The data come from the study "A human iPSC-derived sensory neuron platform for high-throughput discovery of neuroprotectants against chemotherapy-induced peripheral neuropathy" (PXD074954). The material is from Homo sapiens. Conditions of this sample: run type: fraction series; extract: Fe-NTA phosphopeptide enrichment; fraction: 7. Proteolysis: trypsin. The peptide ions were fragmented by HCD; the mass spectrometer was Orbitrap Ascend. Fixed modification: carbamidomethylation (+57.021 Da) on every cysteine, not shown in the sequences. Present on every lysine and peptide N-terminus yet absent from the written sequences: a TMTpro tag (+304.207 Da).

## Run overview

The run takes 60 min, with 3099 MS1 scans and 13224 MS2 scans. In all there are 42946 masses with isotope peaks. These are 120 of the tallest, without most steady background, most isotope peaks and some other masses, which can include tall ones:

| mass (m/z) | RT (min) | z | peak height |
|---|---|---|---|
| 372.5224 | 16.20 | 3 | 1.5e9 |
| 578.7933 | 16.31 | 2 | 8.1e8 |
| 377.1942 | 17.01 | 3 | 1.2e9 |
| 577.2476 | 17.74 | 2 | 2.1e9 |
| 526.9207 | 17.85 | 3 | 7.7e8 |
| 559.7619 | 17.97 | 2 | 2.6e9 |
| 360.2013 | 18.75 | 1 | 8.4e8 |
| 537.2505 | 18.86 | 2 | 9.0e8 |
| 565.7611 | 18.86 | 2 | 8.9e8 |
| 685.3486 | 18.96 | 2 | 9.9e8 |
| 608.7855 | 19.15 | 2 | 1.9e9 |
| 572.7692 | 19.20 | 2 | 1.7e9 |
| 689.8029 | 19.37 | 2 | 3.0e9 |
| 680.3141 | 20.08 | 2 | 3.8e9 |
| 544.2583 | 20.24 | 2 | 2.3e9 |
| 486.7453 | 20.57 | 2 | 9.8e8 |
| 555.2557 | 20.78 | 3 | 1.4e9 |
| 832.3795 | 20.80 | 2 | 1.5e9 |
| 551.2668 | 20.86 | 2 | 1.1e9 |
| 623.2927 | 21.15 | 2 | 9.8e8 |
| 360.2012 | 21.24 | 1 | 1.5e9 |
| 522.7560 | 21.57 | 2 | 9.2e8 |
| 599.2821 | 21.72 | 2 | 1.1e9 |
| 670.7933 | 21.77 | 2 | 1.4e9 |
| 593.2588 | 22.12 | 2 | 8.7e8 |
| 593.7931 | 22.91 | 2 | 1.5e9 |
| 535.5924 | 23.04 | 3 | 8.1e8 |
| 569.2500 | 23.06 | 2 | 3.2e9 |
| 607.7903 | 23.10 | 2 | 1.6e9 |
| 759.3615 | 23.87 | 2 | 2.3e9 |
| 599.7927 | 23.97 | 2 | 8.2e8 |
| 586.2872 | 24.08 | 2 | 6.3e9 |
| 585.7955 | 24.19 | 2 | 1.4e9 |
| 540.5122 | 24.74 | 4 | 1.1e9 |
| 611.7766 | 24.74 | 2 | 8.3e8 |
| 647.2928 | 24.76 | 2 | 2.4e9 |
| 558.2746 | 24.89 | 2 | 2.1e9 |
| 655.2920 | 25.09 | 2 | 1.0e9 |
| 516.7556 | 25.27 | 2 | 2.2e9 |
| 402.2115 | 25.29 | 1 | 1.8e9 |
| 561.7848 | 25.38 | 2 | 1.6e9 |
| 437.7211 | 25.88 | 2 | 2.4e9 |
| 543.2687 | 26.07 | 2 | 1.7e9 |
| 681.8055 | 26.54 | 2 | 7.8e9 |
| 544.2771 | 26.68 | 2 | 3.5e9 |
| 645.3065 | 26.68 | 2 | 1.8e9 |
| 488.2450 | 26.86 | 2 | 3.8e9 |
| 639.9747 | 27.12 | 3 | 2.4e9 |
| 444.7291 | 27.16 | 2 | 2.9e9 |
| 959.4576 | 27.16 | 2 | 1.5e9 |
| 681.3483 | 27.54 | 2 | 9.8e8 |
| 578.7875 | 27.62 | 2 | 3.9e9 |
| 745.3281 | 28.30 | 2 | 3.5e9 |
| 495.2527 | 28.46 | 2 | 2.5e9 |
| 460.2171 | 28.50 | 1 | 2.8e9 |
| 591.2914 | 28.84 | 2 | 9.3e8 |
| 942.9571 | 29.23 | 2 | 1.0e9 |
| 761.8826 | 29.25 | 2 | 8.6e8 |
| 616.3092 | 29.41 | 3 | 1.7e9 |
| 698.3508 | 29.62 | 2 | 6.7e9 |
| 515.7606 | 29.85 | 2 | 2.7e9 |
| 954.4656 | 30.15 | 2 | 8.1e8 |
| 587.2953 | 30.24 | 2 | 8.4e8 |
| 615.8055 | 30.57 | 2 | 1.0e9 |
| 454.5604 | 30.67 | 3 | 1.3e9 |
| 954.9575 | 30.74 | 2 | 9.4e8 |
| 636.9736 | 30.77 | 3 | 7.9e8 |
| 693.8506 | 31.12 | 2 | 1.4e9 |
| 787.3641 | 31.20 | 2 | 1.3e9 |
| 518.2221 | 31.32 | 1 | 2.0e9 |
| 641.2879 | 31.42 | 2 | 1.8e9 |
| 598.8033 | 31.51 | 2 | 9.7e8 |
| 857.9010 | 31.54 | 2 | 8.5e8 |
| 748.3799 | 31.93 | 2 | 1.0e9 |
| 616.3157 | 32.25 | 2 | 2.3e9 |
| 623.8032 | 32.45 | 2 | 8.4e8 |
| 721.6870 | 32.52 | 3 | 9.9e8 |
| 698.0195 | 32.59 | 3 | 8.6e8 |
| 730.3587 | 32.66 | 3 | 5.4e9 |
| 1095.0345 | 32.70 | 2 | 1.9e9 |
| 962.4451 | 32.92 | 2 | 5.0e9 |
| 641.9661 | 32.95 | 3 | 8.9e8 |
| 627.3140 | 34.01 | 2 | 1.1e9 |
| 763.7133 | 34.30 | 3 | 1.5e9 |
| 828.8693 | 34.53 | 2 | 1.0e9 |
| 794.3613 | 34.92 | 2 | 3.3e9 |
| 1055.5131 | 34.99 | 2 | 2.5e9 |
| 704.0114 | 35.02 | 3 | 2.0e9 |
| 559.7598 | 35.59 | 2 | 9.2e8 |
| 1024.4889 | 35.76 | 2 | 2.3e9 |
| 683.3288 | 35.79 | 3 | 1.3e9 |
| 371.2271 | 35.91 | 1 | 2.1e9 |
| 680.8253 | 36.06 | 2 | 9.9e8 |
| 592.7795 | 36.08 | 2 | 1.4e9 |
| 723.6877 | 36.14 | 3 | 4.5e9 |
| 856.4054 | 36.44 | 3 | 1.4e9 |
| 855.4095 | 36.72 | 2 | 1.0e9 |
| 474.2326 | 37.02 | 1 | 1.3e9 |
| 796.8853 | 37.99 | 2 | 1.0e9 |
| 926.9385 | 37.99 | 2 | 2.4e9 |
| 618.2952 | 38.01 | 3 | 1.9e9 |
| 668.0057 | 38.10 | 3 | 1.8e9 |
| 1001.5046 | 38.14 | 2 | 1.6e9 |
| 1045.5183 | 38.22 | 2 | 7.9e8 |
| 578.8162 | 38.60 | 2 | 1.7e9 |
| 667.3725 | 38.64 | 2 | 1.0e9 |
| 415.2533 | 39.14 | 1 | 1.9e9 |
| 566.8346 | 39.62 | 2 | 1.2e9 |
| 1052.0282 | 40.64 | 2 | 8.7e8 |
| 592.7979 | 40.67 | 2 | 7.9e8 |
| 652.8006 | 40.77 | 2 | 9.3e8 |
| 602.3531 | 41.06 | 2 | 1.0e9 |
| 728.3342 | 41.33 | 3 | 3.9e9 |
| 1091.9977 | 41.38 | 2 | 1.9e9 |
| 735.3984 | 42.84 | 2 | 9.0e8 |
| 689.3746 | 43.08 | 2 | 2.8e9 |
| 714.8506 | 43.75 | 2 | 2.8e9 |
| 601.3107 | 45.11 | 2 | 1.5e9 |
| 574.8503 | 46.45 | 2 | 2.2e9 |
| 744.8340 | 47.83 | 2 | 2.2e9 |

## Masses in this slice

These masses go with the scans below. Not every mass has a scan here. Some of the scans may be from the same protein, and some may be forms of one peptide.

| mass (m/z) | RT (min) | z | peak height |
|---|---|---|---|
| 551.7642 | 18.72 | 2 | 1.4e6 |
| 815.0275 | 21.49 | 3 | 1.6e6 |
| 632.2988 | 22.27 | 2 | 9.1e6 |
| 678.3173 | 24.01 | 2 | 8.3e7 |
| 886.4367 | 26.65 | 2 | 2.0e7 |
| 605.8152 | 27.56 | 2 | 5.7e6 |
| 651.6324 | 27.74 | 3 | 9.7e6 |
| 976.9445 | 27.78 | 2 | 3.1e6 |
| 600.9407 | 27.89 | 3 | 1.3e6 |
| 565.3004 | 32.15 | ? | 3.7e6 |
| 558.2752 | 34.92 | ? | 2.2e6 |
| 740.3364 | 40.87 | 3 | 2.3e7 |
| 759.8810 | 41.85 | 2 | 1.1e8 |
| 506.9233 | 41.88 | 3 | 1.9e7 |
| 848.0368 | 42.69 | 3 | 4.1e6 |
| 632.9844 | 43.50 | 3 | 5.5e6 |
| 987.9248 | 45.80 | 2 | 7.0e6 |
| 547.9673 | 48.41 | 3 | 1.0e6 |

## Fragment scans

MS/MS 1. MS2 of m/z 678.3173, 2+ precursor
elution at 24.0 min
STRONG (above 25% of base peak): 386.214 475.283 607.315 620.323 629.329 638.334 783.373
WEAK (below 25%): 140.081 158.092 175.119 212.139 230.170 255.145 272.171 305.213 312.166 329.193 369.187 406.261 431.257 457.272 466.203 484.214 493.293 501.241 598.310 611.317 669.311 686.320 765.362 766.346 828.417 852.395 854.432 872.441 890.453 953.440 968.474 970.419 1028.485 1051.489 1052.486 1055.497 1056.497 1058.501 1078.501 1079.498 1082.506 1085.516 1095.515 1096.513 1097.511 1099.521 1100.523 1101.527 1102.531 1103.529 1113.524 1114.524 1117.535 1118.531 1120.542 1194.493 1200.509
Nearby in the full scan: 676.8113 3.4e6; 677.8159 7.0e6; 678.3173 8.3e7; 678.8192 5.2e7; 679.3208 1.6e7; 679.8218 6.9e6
Peak annotations: {"175.119": "y1 +R", "272.171": "y2 +P", "329.193": "y3 +G", "386.214": "y4 +G", "501.241": "y5 +D", "686.320": "y8 +GGA", "783.373": "y9 +P", "406.261": "b1 +T", "970.419": "b7", "158.092": "y1-NH3", "255.145": "y2-NH3", "312.166": "y3-NH3", "369.187": "y4-NH3", "484.214": "y5-NH3", "765.362": "y9-H2O", "852.395": "y10-H3PO4", "475.283": "b2-H3PO4", "766.346": "b5-H2O", "872.441": "b7-H3PO4", "629.329": "precursor-H3PO4^2", "669.311": "precursor-H2O^2", "305.213": "intact tag"}
Likeliest peptide: TS[Phospho]PGGADGGPR
Probability correct: 99%
Could also be: none found
Source protein: Dapper homolog 3 (DACT3, Q96B18)

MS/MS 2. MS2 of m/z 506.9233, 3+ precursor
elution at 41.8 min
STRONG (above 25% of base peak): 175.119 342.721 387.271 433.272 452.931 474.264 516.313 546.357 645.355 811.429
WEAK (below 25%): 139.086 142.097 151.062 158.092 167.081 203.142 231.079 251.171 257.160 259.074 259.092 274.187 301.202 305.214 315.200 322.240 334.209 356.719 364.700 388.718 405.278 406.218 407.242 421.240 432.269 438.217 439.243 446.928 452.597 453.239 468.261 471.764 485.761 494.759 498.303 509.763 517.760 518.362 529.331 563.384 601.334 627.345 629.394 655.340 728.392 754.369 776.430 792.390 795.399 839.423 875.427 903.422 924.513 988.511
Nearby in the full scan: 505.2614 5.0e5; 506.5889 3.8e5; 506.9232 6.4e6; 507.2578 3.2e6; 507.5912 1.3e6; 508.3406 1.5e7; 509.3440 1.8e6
Peak annotations: {"175.119": "y1 +R", "274.187": "y2 +V", "387.271": "y3 +L", "516.313": "y4 +E", "645.355": "y5 +E", "792.390": "y6 +M[Oxidation]", "433.272": "b1 +Q", "546.357": "b2 +I", "158.092": "y1-NH3", "257.160": "y2-NH3", "498.303": "y4-H2O", "627.345": "y5-H2O", "728.392": "y6-CH4SO", "875.427": "y7-H3PO4", "438.217": "y7-H3PO4^2", "988.511": "y8-H3PO4", "494.759": "y8-H3PO4^2", "529.331": "b2-NH3", "629.394": "b3-H3PO4", "776.430": "b4-H3PO4", "405.278": "a1", "518.362": "a2", "474.264": "precursor-H3PO4^3", "259.092": "internal EE", "305.214": "intact tag"}
Likeliest peptide: QIT[Phospho]M[Oxidation]EELVR
Probability correct: 99%
Could also be: none found
Source protein: Plectin (PLEC, Q15149)

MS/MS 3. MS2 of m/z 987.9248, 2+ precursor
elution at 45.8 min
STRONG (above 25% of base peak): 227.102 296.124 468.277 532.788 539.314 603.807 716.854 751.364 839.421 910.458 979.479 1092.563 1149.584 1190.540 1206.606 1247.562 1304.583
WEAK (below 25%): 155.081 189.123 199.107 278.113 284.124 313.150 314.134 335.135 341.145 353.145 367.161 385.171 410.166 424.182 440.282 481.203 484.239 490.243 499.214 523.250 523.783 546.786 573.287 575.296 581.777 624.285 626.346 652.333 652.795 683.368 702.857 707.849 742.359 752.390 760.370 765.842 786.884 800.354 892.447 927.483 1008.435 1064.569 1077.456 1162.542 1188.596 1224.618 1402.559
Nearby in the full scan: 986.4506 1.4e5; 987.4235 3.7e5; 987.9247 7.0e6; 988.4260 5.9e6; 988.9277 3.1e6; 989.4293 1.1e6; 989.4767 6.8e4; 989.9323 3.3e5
Peak annotations: {"189.123": "y2 +VA", "573.287": "y6", "468.277": "b1 +Y", "539.314": "b2 +A", "626.346": "b3 +S", "683.368": "b4 +G", "1008.435": "b7 +S[Phospho]SA", "1402.559": "b11", "752.390": "b5-H3PO4", "839.421": "b6-H3PO4", "910.458": "b7-H3PO4", "1077.456": "b8-H3PO4", "1190.540": "b9-H3PO4", "1247.562": "b10-H3PO4", "1304.583": "b11-H3PO4", "440.282": "a1", "284.124": "internal GPE", "296.124": "internal PES-H2O", "314.134": "internal PES", "341.145": "internal GGPE", "385.171": "internal PESA", "484.239": "internal PESAV"}
Likeliest peptide: YASGS[Phospho]SAS[Phospho]LGGPESAVA
Probability correct: 75%
Could also be: YASGSS[Phospho]AS[Phospho]LGGPESAVA [20%]
Source protein: Plectin (PLEC, Q15149)

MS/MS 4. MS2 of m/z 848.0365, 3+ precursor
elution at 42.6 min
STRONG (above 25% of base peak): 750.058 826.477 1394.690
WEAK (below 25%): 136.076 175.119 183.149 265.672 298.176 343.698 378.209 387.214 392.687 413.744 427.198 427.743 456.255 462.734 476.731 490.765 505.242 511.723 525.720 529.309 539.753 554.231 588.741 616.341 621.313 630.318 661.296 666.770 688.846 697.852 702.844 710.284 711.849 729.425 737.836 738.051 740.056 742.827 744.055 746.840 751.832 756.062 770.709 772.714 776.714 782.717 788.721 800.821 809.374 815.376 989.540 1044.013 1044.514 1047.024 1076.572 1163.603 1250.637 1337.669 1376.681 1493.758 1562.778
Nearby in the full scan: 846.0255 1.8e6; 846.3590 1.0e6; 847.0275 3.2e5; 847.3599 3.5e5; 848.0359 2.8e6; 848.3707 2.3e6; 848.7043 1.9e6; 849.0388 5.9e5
Peak annotations: {"175.119": "y1 +R", "529.309": "y5", "616.341": "y6 +S", "729.425": "y7 +I", "826.477": "y8 +P", "413.744": "y8^2", "989.540": "y9 +Y", "1076.572": "y10 +S", "1163.603": "y11 +S", "1250.637": "y12 +S", "1337.669": "y13 +S", "1394.690": "y14 +G", "697.852": "y14^2", "1493.758": "y15 +V", "1376.681": "y14-H2O", "688.846": "y14-H2O^2", "1562.778": "y16-H3PO4", "265.672": "b2-H3PO4^2", "392.687": "b4-H3PO4^2", "525.720": "b6-H3PO4^2", "554.231": "b7-H3PO4^2", "815.376": "precursor-H3PO4^3", "298.176": "internal PIS", "136.076": "imm Y"}
Likeliest peptide: S[Phospho]RSS[Phospho]S[Phospho]VGSSSSYPISPAVSR
Probability correct: 65%
Could also be: S[Phospho]RS[Phospho]SS[Phospho]VGSSSSYPISPAVSR [30%]
Source protein: Plectin (PLEC, Q15149)

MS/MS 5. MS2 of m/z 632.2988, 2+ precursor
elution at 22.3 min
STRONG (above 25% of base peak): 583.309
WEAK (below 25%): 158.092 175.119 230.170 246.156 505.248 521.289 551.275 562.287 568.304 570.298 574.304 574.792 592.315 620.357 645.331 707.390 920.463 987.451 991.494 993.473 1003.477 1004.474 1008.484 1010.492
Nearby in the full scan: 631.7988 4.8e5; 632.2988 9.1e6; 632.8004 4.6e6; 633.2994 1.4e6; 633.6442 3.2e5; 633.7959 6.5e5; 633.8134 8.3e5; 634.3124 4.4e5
Peak annotations: {"175.119": "y1 +R", "246.156": "y2 +A", "521.289": "b2 +SE", "620.357": "b3 +V", "707.390": "b4 +S", "158.092": "y1-NH3", "645.331": "y7-H3PO4", "920.463": "b7-H3PO4", "991.494": "b8-H3PO4", "583.309": "precursor-H3PO4^2"}
Likeliest peptide: SEVSS[Phospho]GSAR
Probability correct: 85%
Could also be: SEVSSGS[Phospho]AR [10%]
Source protein: Adenylate kinase isoenzyme 1 (AK1, P00568)

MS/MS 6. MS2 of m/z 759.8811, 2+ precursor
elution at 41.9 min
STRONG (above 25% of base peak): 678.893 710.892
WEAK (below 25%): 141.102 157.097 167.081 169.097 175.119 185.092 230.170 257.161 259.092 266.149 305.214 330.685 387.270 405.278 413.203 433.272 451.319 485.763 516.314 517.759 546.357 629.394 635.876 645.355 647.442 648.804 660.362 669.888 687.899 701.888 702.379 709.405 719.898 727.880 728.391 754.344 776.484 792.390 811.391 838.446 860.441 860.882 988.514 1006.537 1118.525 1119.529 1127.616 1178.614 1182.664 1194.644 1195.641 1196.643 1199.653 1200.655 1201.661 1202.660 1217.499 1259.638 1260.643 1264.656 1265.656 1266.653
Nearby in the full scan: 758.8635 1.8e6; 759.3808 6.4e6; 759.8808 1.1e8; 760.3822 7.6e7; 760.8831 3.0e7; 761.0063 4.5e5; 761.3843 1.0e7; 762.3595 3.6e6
The same neutral mass as scan 2, at another charge and at about the same time. The peaks in common include that scan's b1, b2, y1, y3, y4, y5 and y6.
Peak annotations: {"175.119": "y1 +R", "387.270": "y3 +LV", "516.314": "y4 +E", "645.355": "y5 +E", "792.390": "y6 +M[Oxidation]", "433.272": "b1 +Q", "546.357": "b2 +I", "257.161": "y2-NH3", "728.391": "y6-CH4SO", "988.514": "y8-H3PO4", "629.394": "b3-H3PO4", "405.278": "a1", "710.892": "precursor-H3PO4^2", "727.880": "precursor-CH4SO^2", "305.214": "intact tag"}
Likeliest peptide: QIT[Phospho]M[Oxidation]EELVR
Probability correct: 99%
Could also be: none found
Source protein: Plectin (PLEC, Q15149)

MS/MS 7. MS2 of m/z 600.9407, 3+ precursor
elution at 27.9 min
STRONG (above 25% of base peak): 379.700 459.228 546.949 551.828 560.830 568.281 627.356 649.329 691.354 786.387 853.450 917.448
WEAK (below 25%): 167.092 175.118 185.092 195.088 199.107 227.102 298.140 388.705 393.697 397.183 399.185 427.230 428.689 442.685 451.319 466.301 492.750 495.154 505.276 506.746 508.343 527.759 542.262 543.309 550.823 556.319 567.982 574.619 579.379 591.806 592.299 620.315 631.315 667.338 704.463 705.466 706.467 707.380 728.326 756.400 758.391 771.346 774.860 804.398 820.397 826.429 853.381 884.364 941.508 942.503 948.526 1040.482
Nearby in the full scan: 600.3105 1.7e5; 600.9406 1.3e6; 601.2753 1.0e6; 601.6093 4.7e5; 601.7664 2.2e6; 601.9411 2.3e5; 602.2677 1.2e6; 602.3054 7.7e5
Peak annotations: {"175.118": "y1 +R", "620.315": "y5", "691.354": "y6 +A", "820.397": "y7 +E", "917.448": "y8 +P", "459.228": "y8^2", "527.759": "y9^2 +H", "884.364": "b5", "442.685": "b5^2", "556.319": "y5-CH4SO", "627.356": "y6-CH4SO", "756.400": "y7-CH4SO", "853.450": "y8-CH4SO", "427.230": "y8-CH4SO^2", "505.276": "b2-H2O", "649.329": "b4-H3PO4", "786.387": "b5-H3PO4", "393.697": "b5-H3PO4^2", "506.746": "b7-H3PO4^2", "542.262": "b8-H3PO4^2", "568.281": "precursor-H3PO4^3", "298.140": "internal PEA"}
Likeliest peptide: SMS[Phospho]GHPEAAQM[Oxidation]VR
Probability correct: 60%
Could also be: S[Phospho]MSGHPEAAQM[Oxidation]VR [35%]
Source protein: Cytoskeleton-associated protein 5 (CKAP5, Q14008)

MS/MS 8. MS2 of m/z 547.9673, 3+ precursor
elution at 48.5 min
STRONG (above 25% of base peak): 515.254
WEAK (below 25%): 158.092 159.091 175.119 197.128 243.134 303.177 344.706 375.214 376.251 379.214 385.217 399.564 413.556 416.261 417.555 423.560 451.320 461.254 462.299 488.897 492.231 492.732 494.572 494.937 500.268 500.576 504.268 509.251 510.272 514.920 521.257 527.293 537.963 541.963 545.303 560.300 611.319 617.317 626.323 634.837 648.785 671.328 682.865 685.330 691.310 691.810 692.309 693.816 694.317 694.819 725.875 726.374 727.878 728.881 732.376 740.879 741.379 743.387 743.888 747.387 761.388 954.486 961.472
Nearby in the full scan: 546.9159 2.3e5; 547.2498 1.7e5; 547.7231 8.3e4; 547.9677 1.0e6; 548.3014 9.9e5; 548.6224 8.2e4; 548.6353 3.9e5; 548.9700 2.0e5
Peak annotations: {"954.486": "y8", "376.251": "b1 +A", "344.706": "b4^2 +SS[Dehydrated]R", "634.837": "b9^2", "243.134": "y2-H2O", "626.323": "b9-NH3^2", "682.865": "b10-NH3^2", "747.387": "b11-NH3^2", "541.963": "precursor-H2O^3"}
Likeliest peptide: ASS[Dehydrated]RPRPDDLEI
Probability correct: 20%
Could also be: AS[Dehydrated]SRPRPDDLEI [20%]; something unlisted [60%]
Source protein: Gap junction alpha-1 protein (GJA1, P17302), if the peptide is right

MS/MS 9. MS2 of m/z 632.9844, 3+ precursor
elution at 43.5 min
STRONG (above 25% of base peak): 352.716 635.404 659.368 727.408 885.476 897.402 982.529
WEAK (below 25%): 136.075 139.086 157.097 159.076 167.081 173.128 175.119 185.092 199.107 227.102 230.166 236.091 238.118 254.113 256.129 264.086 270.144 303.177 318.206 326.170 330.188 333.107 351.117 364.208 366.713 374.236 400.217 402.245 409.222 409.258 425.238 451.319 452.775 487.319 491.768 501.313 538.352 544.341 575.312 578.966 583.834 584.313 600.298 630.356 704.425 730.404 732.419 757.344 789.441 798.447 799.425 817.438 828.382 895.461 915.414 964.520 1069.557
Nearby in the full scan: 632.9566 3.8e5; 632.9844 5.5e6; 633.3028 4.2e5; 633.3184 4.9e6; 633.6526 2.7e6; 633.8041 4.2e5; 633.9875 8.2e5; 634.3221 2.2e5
Peak annotations: {"175.119": "y1 +R", "303.177": "y3 +GA", "402.245": "y4 +V", "501.313": "y5 +V", "630.356": "y6 +E", "727.408": "y7 +P", "364.208": "y7^2", "798.447": "y8 +A", "885.476": "y9 +S", "982.529": "y10 +P", "491.768": "y10^2", "1069.557": "y11 +S", "757.344": "b4", "828.382": "b5 +A", "915.414": "b6 +S", "964.520": "y10-H2O", "487.319": "b2-H3PO4", "544.341": "b3-H3PO4", "659.368": "b4-H3PO4", "730.404": "b5-H3PO4", "817.438": "b6-H3PO4", "897.402": "b6-H2O", "157.097": "internal VG", "159.076": "internal AS", "167.081": "internal SP-H2O", "185.092": "internal SP", "199.107": "internal PE-CO", "227.102": "internal PE", "238.118": "internal ASP-H2O", "256.129": "internal ASP", "326.170": "internal PEV", "425.238": "internal PEVV"}
Likeliest peptide: S[Phospho]LGDASPSAPEVVGAR
Probability correct: 99%
Could also be: none found
Source protein: Dapper homolog 3 (DACT3, Q96B18)

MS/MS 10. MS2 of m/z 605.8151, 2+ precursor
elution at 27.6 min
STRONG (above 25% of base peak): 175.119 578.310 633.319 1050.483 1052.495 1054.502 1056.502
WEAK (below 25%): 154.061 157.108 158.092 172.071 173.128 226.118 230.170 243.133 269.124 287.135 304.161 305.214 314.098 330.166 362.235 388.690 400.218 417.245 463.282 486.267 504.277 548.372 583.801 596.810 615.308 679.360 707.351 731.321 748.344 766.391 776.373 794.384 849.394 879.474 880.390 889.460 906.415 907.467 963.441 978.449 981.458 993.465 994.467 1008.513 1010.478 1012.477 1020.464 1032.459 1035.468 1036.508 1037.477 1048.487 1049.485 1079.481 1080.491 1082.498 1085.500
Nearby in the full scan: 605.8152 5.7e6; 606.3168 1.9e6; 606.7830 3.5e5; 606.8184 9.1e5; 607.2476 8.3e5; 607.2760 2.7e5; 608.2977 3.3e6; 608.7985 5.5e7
Peak annotations: {"175.119": "y1 +R", "304.161": "y2 +E", "417.245": "y3 +L", "504.277": "y4 +S", "633.319": "y5 +E", "748.344": "y6 +D", "463.282": "b2 +AS", "578.310": "b3 +D", "707.351": "b4 +E", "794.384": "b5 +S", "907.467": "b6 +L", "1036.508": "b7 +E", "157.108": "y1-H2O", "158.092": "y1-NH3", "287.135": "y2-NH3", "400.218": "y3-NH3", "486.267": "y4-H2O", "615.308": "y5-H2O", "731.321": "y6-NH3", "776.373": "b5-H2O", "889.460": "b6-H2O", "679.360": "a4", "766.391": "a5", "879.474": "a6", "1008.513": "a7", "596.810": "precursor-H2O^2", "243.133": "internal LE", "330.166": "internal ESL", "305.214": "intact tag"}
Likeliest peptide: ASDESLER
Probability correct: 45%
Could also be: ASDSELER [20%]; something unlisted [35%]

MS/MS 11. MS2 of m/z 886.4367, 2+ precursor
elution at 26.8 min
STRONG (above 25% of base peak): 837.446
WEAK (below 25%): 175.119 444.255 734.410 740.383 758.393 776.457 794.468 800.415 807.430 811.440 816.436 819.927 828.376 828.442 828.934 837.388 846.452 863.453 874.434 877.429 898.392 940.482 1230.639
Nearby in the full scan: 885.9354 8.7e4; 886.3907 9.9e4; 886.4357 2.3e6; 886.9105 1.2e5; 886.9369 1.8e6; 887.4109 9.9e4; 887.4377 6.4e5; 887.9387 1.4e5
Peak annotations: {"175.119": "y1 +R", "444.255": "y4 +PAT", "734.410": "b4", "863.453": "b5 +E", "811.440": "y8-H3PO4", "940.482": "y9-H3PO4", "1230.639": "b9-H3PO4", "837.446": "precursor-H3PO4^2", "877.429": "precursor-H2O^2"}
Likeliest peptide: ARSDEGQLS[Phospho]PATR
Probability correct: 90%
Could also be: none found
Source protein: Plectin (PLEC, Q15149)

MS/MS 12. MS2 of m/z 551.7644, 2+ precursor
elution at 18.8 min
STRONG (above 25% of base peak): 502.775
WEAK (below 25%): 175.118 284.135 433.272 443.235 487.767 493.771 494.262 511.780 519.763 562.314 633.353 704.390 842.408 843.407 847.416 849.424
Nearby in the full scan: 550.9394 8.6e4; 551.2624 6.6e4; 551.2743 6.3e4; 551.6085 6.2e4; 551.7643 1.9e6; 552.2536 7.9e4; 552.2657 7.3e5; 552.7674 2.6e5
Peak annotations: {"175.118": "y1 +R", "433.272": "b1 +Q", "562.314": "b2 +E", "633.353": "b3 +A", "704.390": "b4 +A", "443.235": "y5-H3PO4", "502.775": "precursor-H3PO4^2"}
Likeliest peptide: QEAAGS[Phospho]R
Probability correct: 99%
Could also be: none found
Source protein: tRNA 2'-phosphotransferase 1 (TRPT1, Q86TN4)

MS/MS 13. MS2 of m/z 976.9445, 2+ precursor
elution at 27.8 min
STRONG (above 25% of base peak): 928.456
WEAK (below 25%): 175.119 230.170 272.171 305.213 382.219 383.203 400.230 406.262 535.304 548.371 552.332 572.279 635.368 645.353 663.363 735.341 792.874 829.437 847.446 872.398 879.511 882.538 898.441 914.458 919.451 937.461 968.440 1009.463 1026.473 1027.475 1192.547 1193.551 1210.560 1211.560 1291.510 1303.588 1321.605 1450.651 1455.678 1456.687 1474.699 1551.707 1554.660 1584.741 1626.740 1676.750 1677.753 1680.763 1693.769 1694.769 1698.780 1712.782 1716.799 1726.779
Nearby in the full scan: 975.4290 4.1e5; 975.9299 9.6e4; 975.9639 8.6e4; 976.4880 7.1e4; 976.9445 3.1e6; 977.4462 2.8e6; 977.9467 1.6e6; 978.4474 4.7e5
Peak annotations: {"175.119": "y1 +R", "272.171": "y2 +P", "400.230": "y3 +Q", "572.279": "y5 +GD", "735.341": "y6 +Y", "872.398": "y7 +H", "1026.473": "y9 +PG", "406.262": "b1 +T", "535.304": "b2 +E", "663.363": "b3 +Q", "382.219": "y3-H2O", "383.203": "y3-NH3", "1192.547": "y11-H3PO4", "645.353": "b3-H2O", "829.437": "b5-H3PO4", "1455.678": "b11-H3PO4", "635.368": "a3", "305.213": "intact tag"}
Likeliest peptide: TEQPS[Phospho]PGHYGDQPR
Probability correct: 99%
Could also be: none found
Source protein: Transcription factor SOX-8 (SOX8, P57073)

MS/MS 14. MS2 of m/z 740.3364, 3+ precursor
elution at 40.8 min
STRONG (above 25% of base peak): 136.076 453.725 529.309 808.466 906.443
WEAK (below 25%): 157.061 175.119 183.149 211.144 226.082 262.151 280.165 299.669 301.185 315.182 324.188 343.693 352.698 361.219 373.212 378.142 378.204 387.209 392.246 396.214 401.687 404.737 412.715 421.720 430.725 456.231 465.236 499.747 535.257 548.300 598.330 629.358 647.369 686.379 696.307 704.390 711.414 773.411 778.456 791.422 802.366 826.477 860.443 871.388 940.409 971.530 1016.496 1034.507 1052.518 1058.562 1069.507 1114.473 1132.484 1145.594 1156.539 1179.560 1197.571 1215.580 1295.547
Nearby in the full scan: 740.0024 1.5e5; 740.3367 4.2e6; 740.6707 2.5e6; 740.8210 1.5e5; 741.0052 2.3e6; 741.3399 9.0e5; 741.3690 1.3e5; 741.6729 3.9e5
Peak annotations: {"175.119": "y1 +R", "262.151": "y2 +S", "361.219": "y3 +V", "529.309": "y5 +PA", "696.307": "y6 +S[Phospho]", "906.443": "y8 +PI", "453.725": "y8^2", "1069.507": "y9 +Y", "535.257": "y9^2", "1156.539": "y10 +S", "392.246": "b1 +S", "802.366": "b5", "598.330": "y6-H3PO4", "299.669": "y6-H3PO4^2", "711.414": "y7-H3PO4", "808.466": "y8-H3PO4", "404.737": "y8-H3PO4^2", "971.530": "y9-H3PO4", "1058.562": "y10-H3PO4", "1145.594": "y11-H3PO4", "548.300": "b3-H3PO4", "647.369": "b4-H3PO4", "704.390": "b5-H3PO4", "791.422": "b6-H3PO4", "871.388": "b6-H2O", "1052.518": "b9-H3PO4", "1132.484": "b9-H2O", "1215.580": "b10-H3PO4", "1295.547": "b10-H2O", "183.149": "internal PI-CO", "211.144": "internal PI", "378.142": "internal PIS[Phospho]", "136.076": "imm Y"}
Likeliest peptide: SSS[Phospho]VGSSSSYPIS[Phospho]PAVSR
Probability correct: 55%
Could also be: SS[Phospho]SVGSSSSYPIS[Phospho]PAVSR [40%]
Source protein: Plectin (PLEC, Q15149)

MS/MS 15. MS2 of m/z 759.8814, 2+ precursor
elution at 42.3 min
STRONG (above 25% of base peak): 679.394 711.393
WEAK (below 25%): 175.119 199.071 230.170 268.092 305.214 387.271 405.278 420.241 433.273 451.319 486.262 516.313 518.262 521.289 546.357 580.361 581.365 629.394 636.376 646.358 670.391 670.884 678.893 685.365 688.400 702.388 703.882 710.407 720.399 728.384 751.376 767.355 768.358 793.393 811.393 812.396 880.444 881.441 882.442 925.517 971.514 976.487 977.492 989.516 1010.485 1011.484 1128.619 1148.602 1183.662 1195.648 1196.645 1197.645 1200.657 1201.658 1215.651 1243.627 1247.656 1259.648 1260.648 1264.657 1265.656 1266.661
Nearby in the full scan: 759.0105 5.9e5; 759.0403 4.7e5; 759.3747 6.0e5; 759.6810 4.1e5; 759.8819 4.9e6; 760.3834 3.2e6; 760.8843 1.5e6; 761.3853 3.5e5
Same neutral mass as scan 2, in a different charge state and at about the same time. Recurring here: that scan's b1, b2, y1, y3 and y4.
Peak annotations: {"175.119": "y1 +R", "387.271": "y3 +LV", "516.313": "y4 +E", "433.273": "b1 +Q", "546.357": "b2 +I", "629.394": "b3-H3PO4", "405.278": "a1", "305.214": "intact tag"}
Likeliest peptide: QIT[Phospho]M[Oxidation]EELVR
Probability correct: 90%
Could also be: none found
Source protein: Plectin (PLEC, Q15149)

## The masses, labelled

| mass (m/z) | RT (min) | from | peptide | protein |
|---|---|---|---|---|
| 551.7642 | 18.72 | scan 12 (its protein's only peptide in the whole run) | QEAAGS[Phospho]R | TRPT1 (rests on one peptide) |
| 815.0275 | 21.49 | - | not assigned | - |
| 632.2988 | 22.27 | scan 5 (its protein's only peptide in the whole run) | SEVSS[Phospho]GSAR (site uncertain) | AK1 (rests on one peptide) |
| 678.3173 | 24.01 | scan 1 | TS[Phospho]PGGADGGPR | DACT3 |
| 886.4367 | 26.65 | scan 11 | ARSDEGQLS[Phospho]PATR | PLEC |
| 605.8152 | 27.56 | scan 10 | ASDESLER (only a guess) | - |
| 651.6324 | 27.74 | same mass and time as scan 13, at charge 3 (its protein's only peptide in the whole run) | TEQPS[Phospho]PGHYGDQPR | SOX8 (rests on one peptide) |
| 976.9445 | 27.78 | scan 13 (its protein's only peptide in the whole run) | TEQPS[Phospho]PGHYGDQPR | SOX8 (rests on one peptide) |
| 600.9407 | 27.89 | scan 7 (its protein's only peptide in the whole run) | SMS[Phospho]GHPEAAQM[Oxidation]VR (site uncertain) | CKAP5 (rests on one peptide) |
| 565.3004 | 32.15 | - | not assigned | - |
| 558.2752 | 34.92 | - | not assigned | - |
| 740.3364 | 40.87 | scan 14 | SSS[Phospho]VGSSSSYPIS[Phospho]PAVSR (site uncertain) | PLEC |
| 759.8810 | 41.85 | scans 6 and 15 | QIT[Phospho]M[Oxidation]EELVR | PLEC |
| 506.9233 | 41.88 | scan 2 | QIT[Phospho]M[Oxidation]EELVR | PLEC |
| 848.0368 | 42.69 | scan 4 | S[Phospho]RSS[Phospho]S[Phospho]VGSSSSYPISPAVSR (site uncertain) | PLEC |
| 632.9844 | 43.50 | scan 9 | S[Phospho]LGDASPSAPEVVGAR | DACT3 |
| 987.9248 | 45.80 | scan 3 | YASGS[Phospho]SAS[Phospho]LGGPESAVA (site uncertain) | PLEC |
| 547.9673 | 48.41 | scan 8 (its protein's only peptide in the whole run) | ASS[Dehydrated]RPRPDDLEI (only a guess) | GJA1, if the peptide is right (rests on one peptide) |

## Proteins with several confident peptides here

- Scans 1 and 9: 2 peptides of Dapper homolog 3 (DACT3, Q96B18). These scans cover residues 165-180 and 270-280 of its 629 residues.
- Scans 2, 3, 4, 6, 11, 14 and 15: 5 peptides of Plectin (PLEC, Q15149). These scans cover residues 712-724, 4028-4036, 4382-4401 and 4668-4684 of its 4684 residues.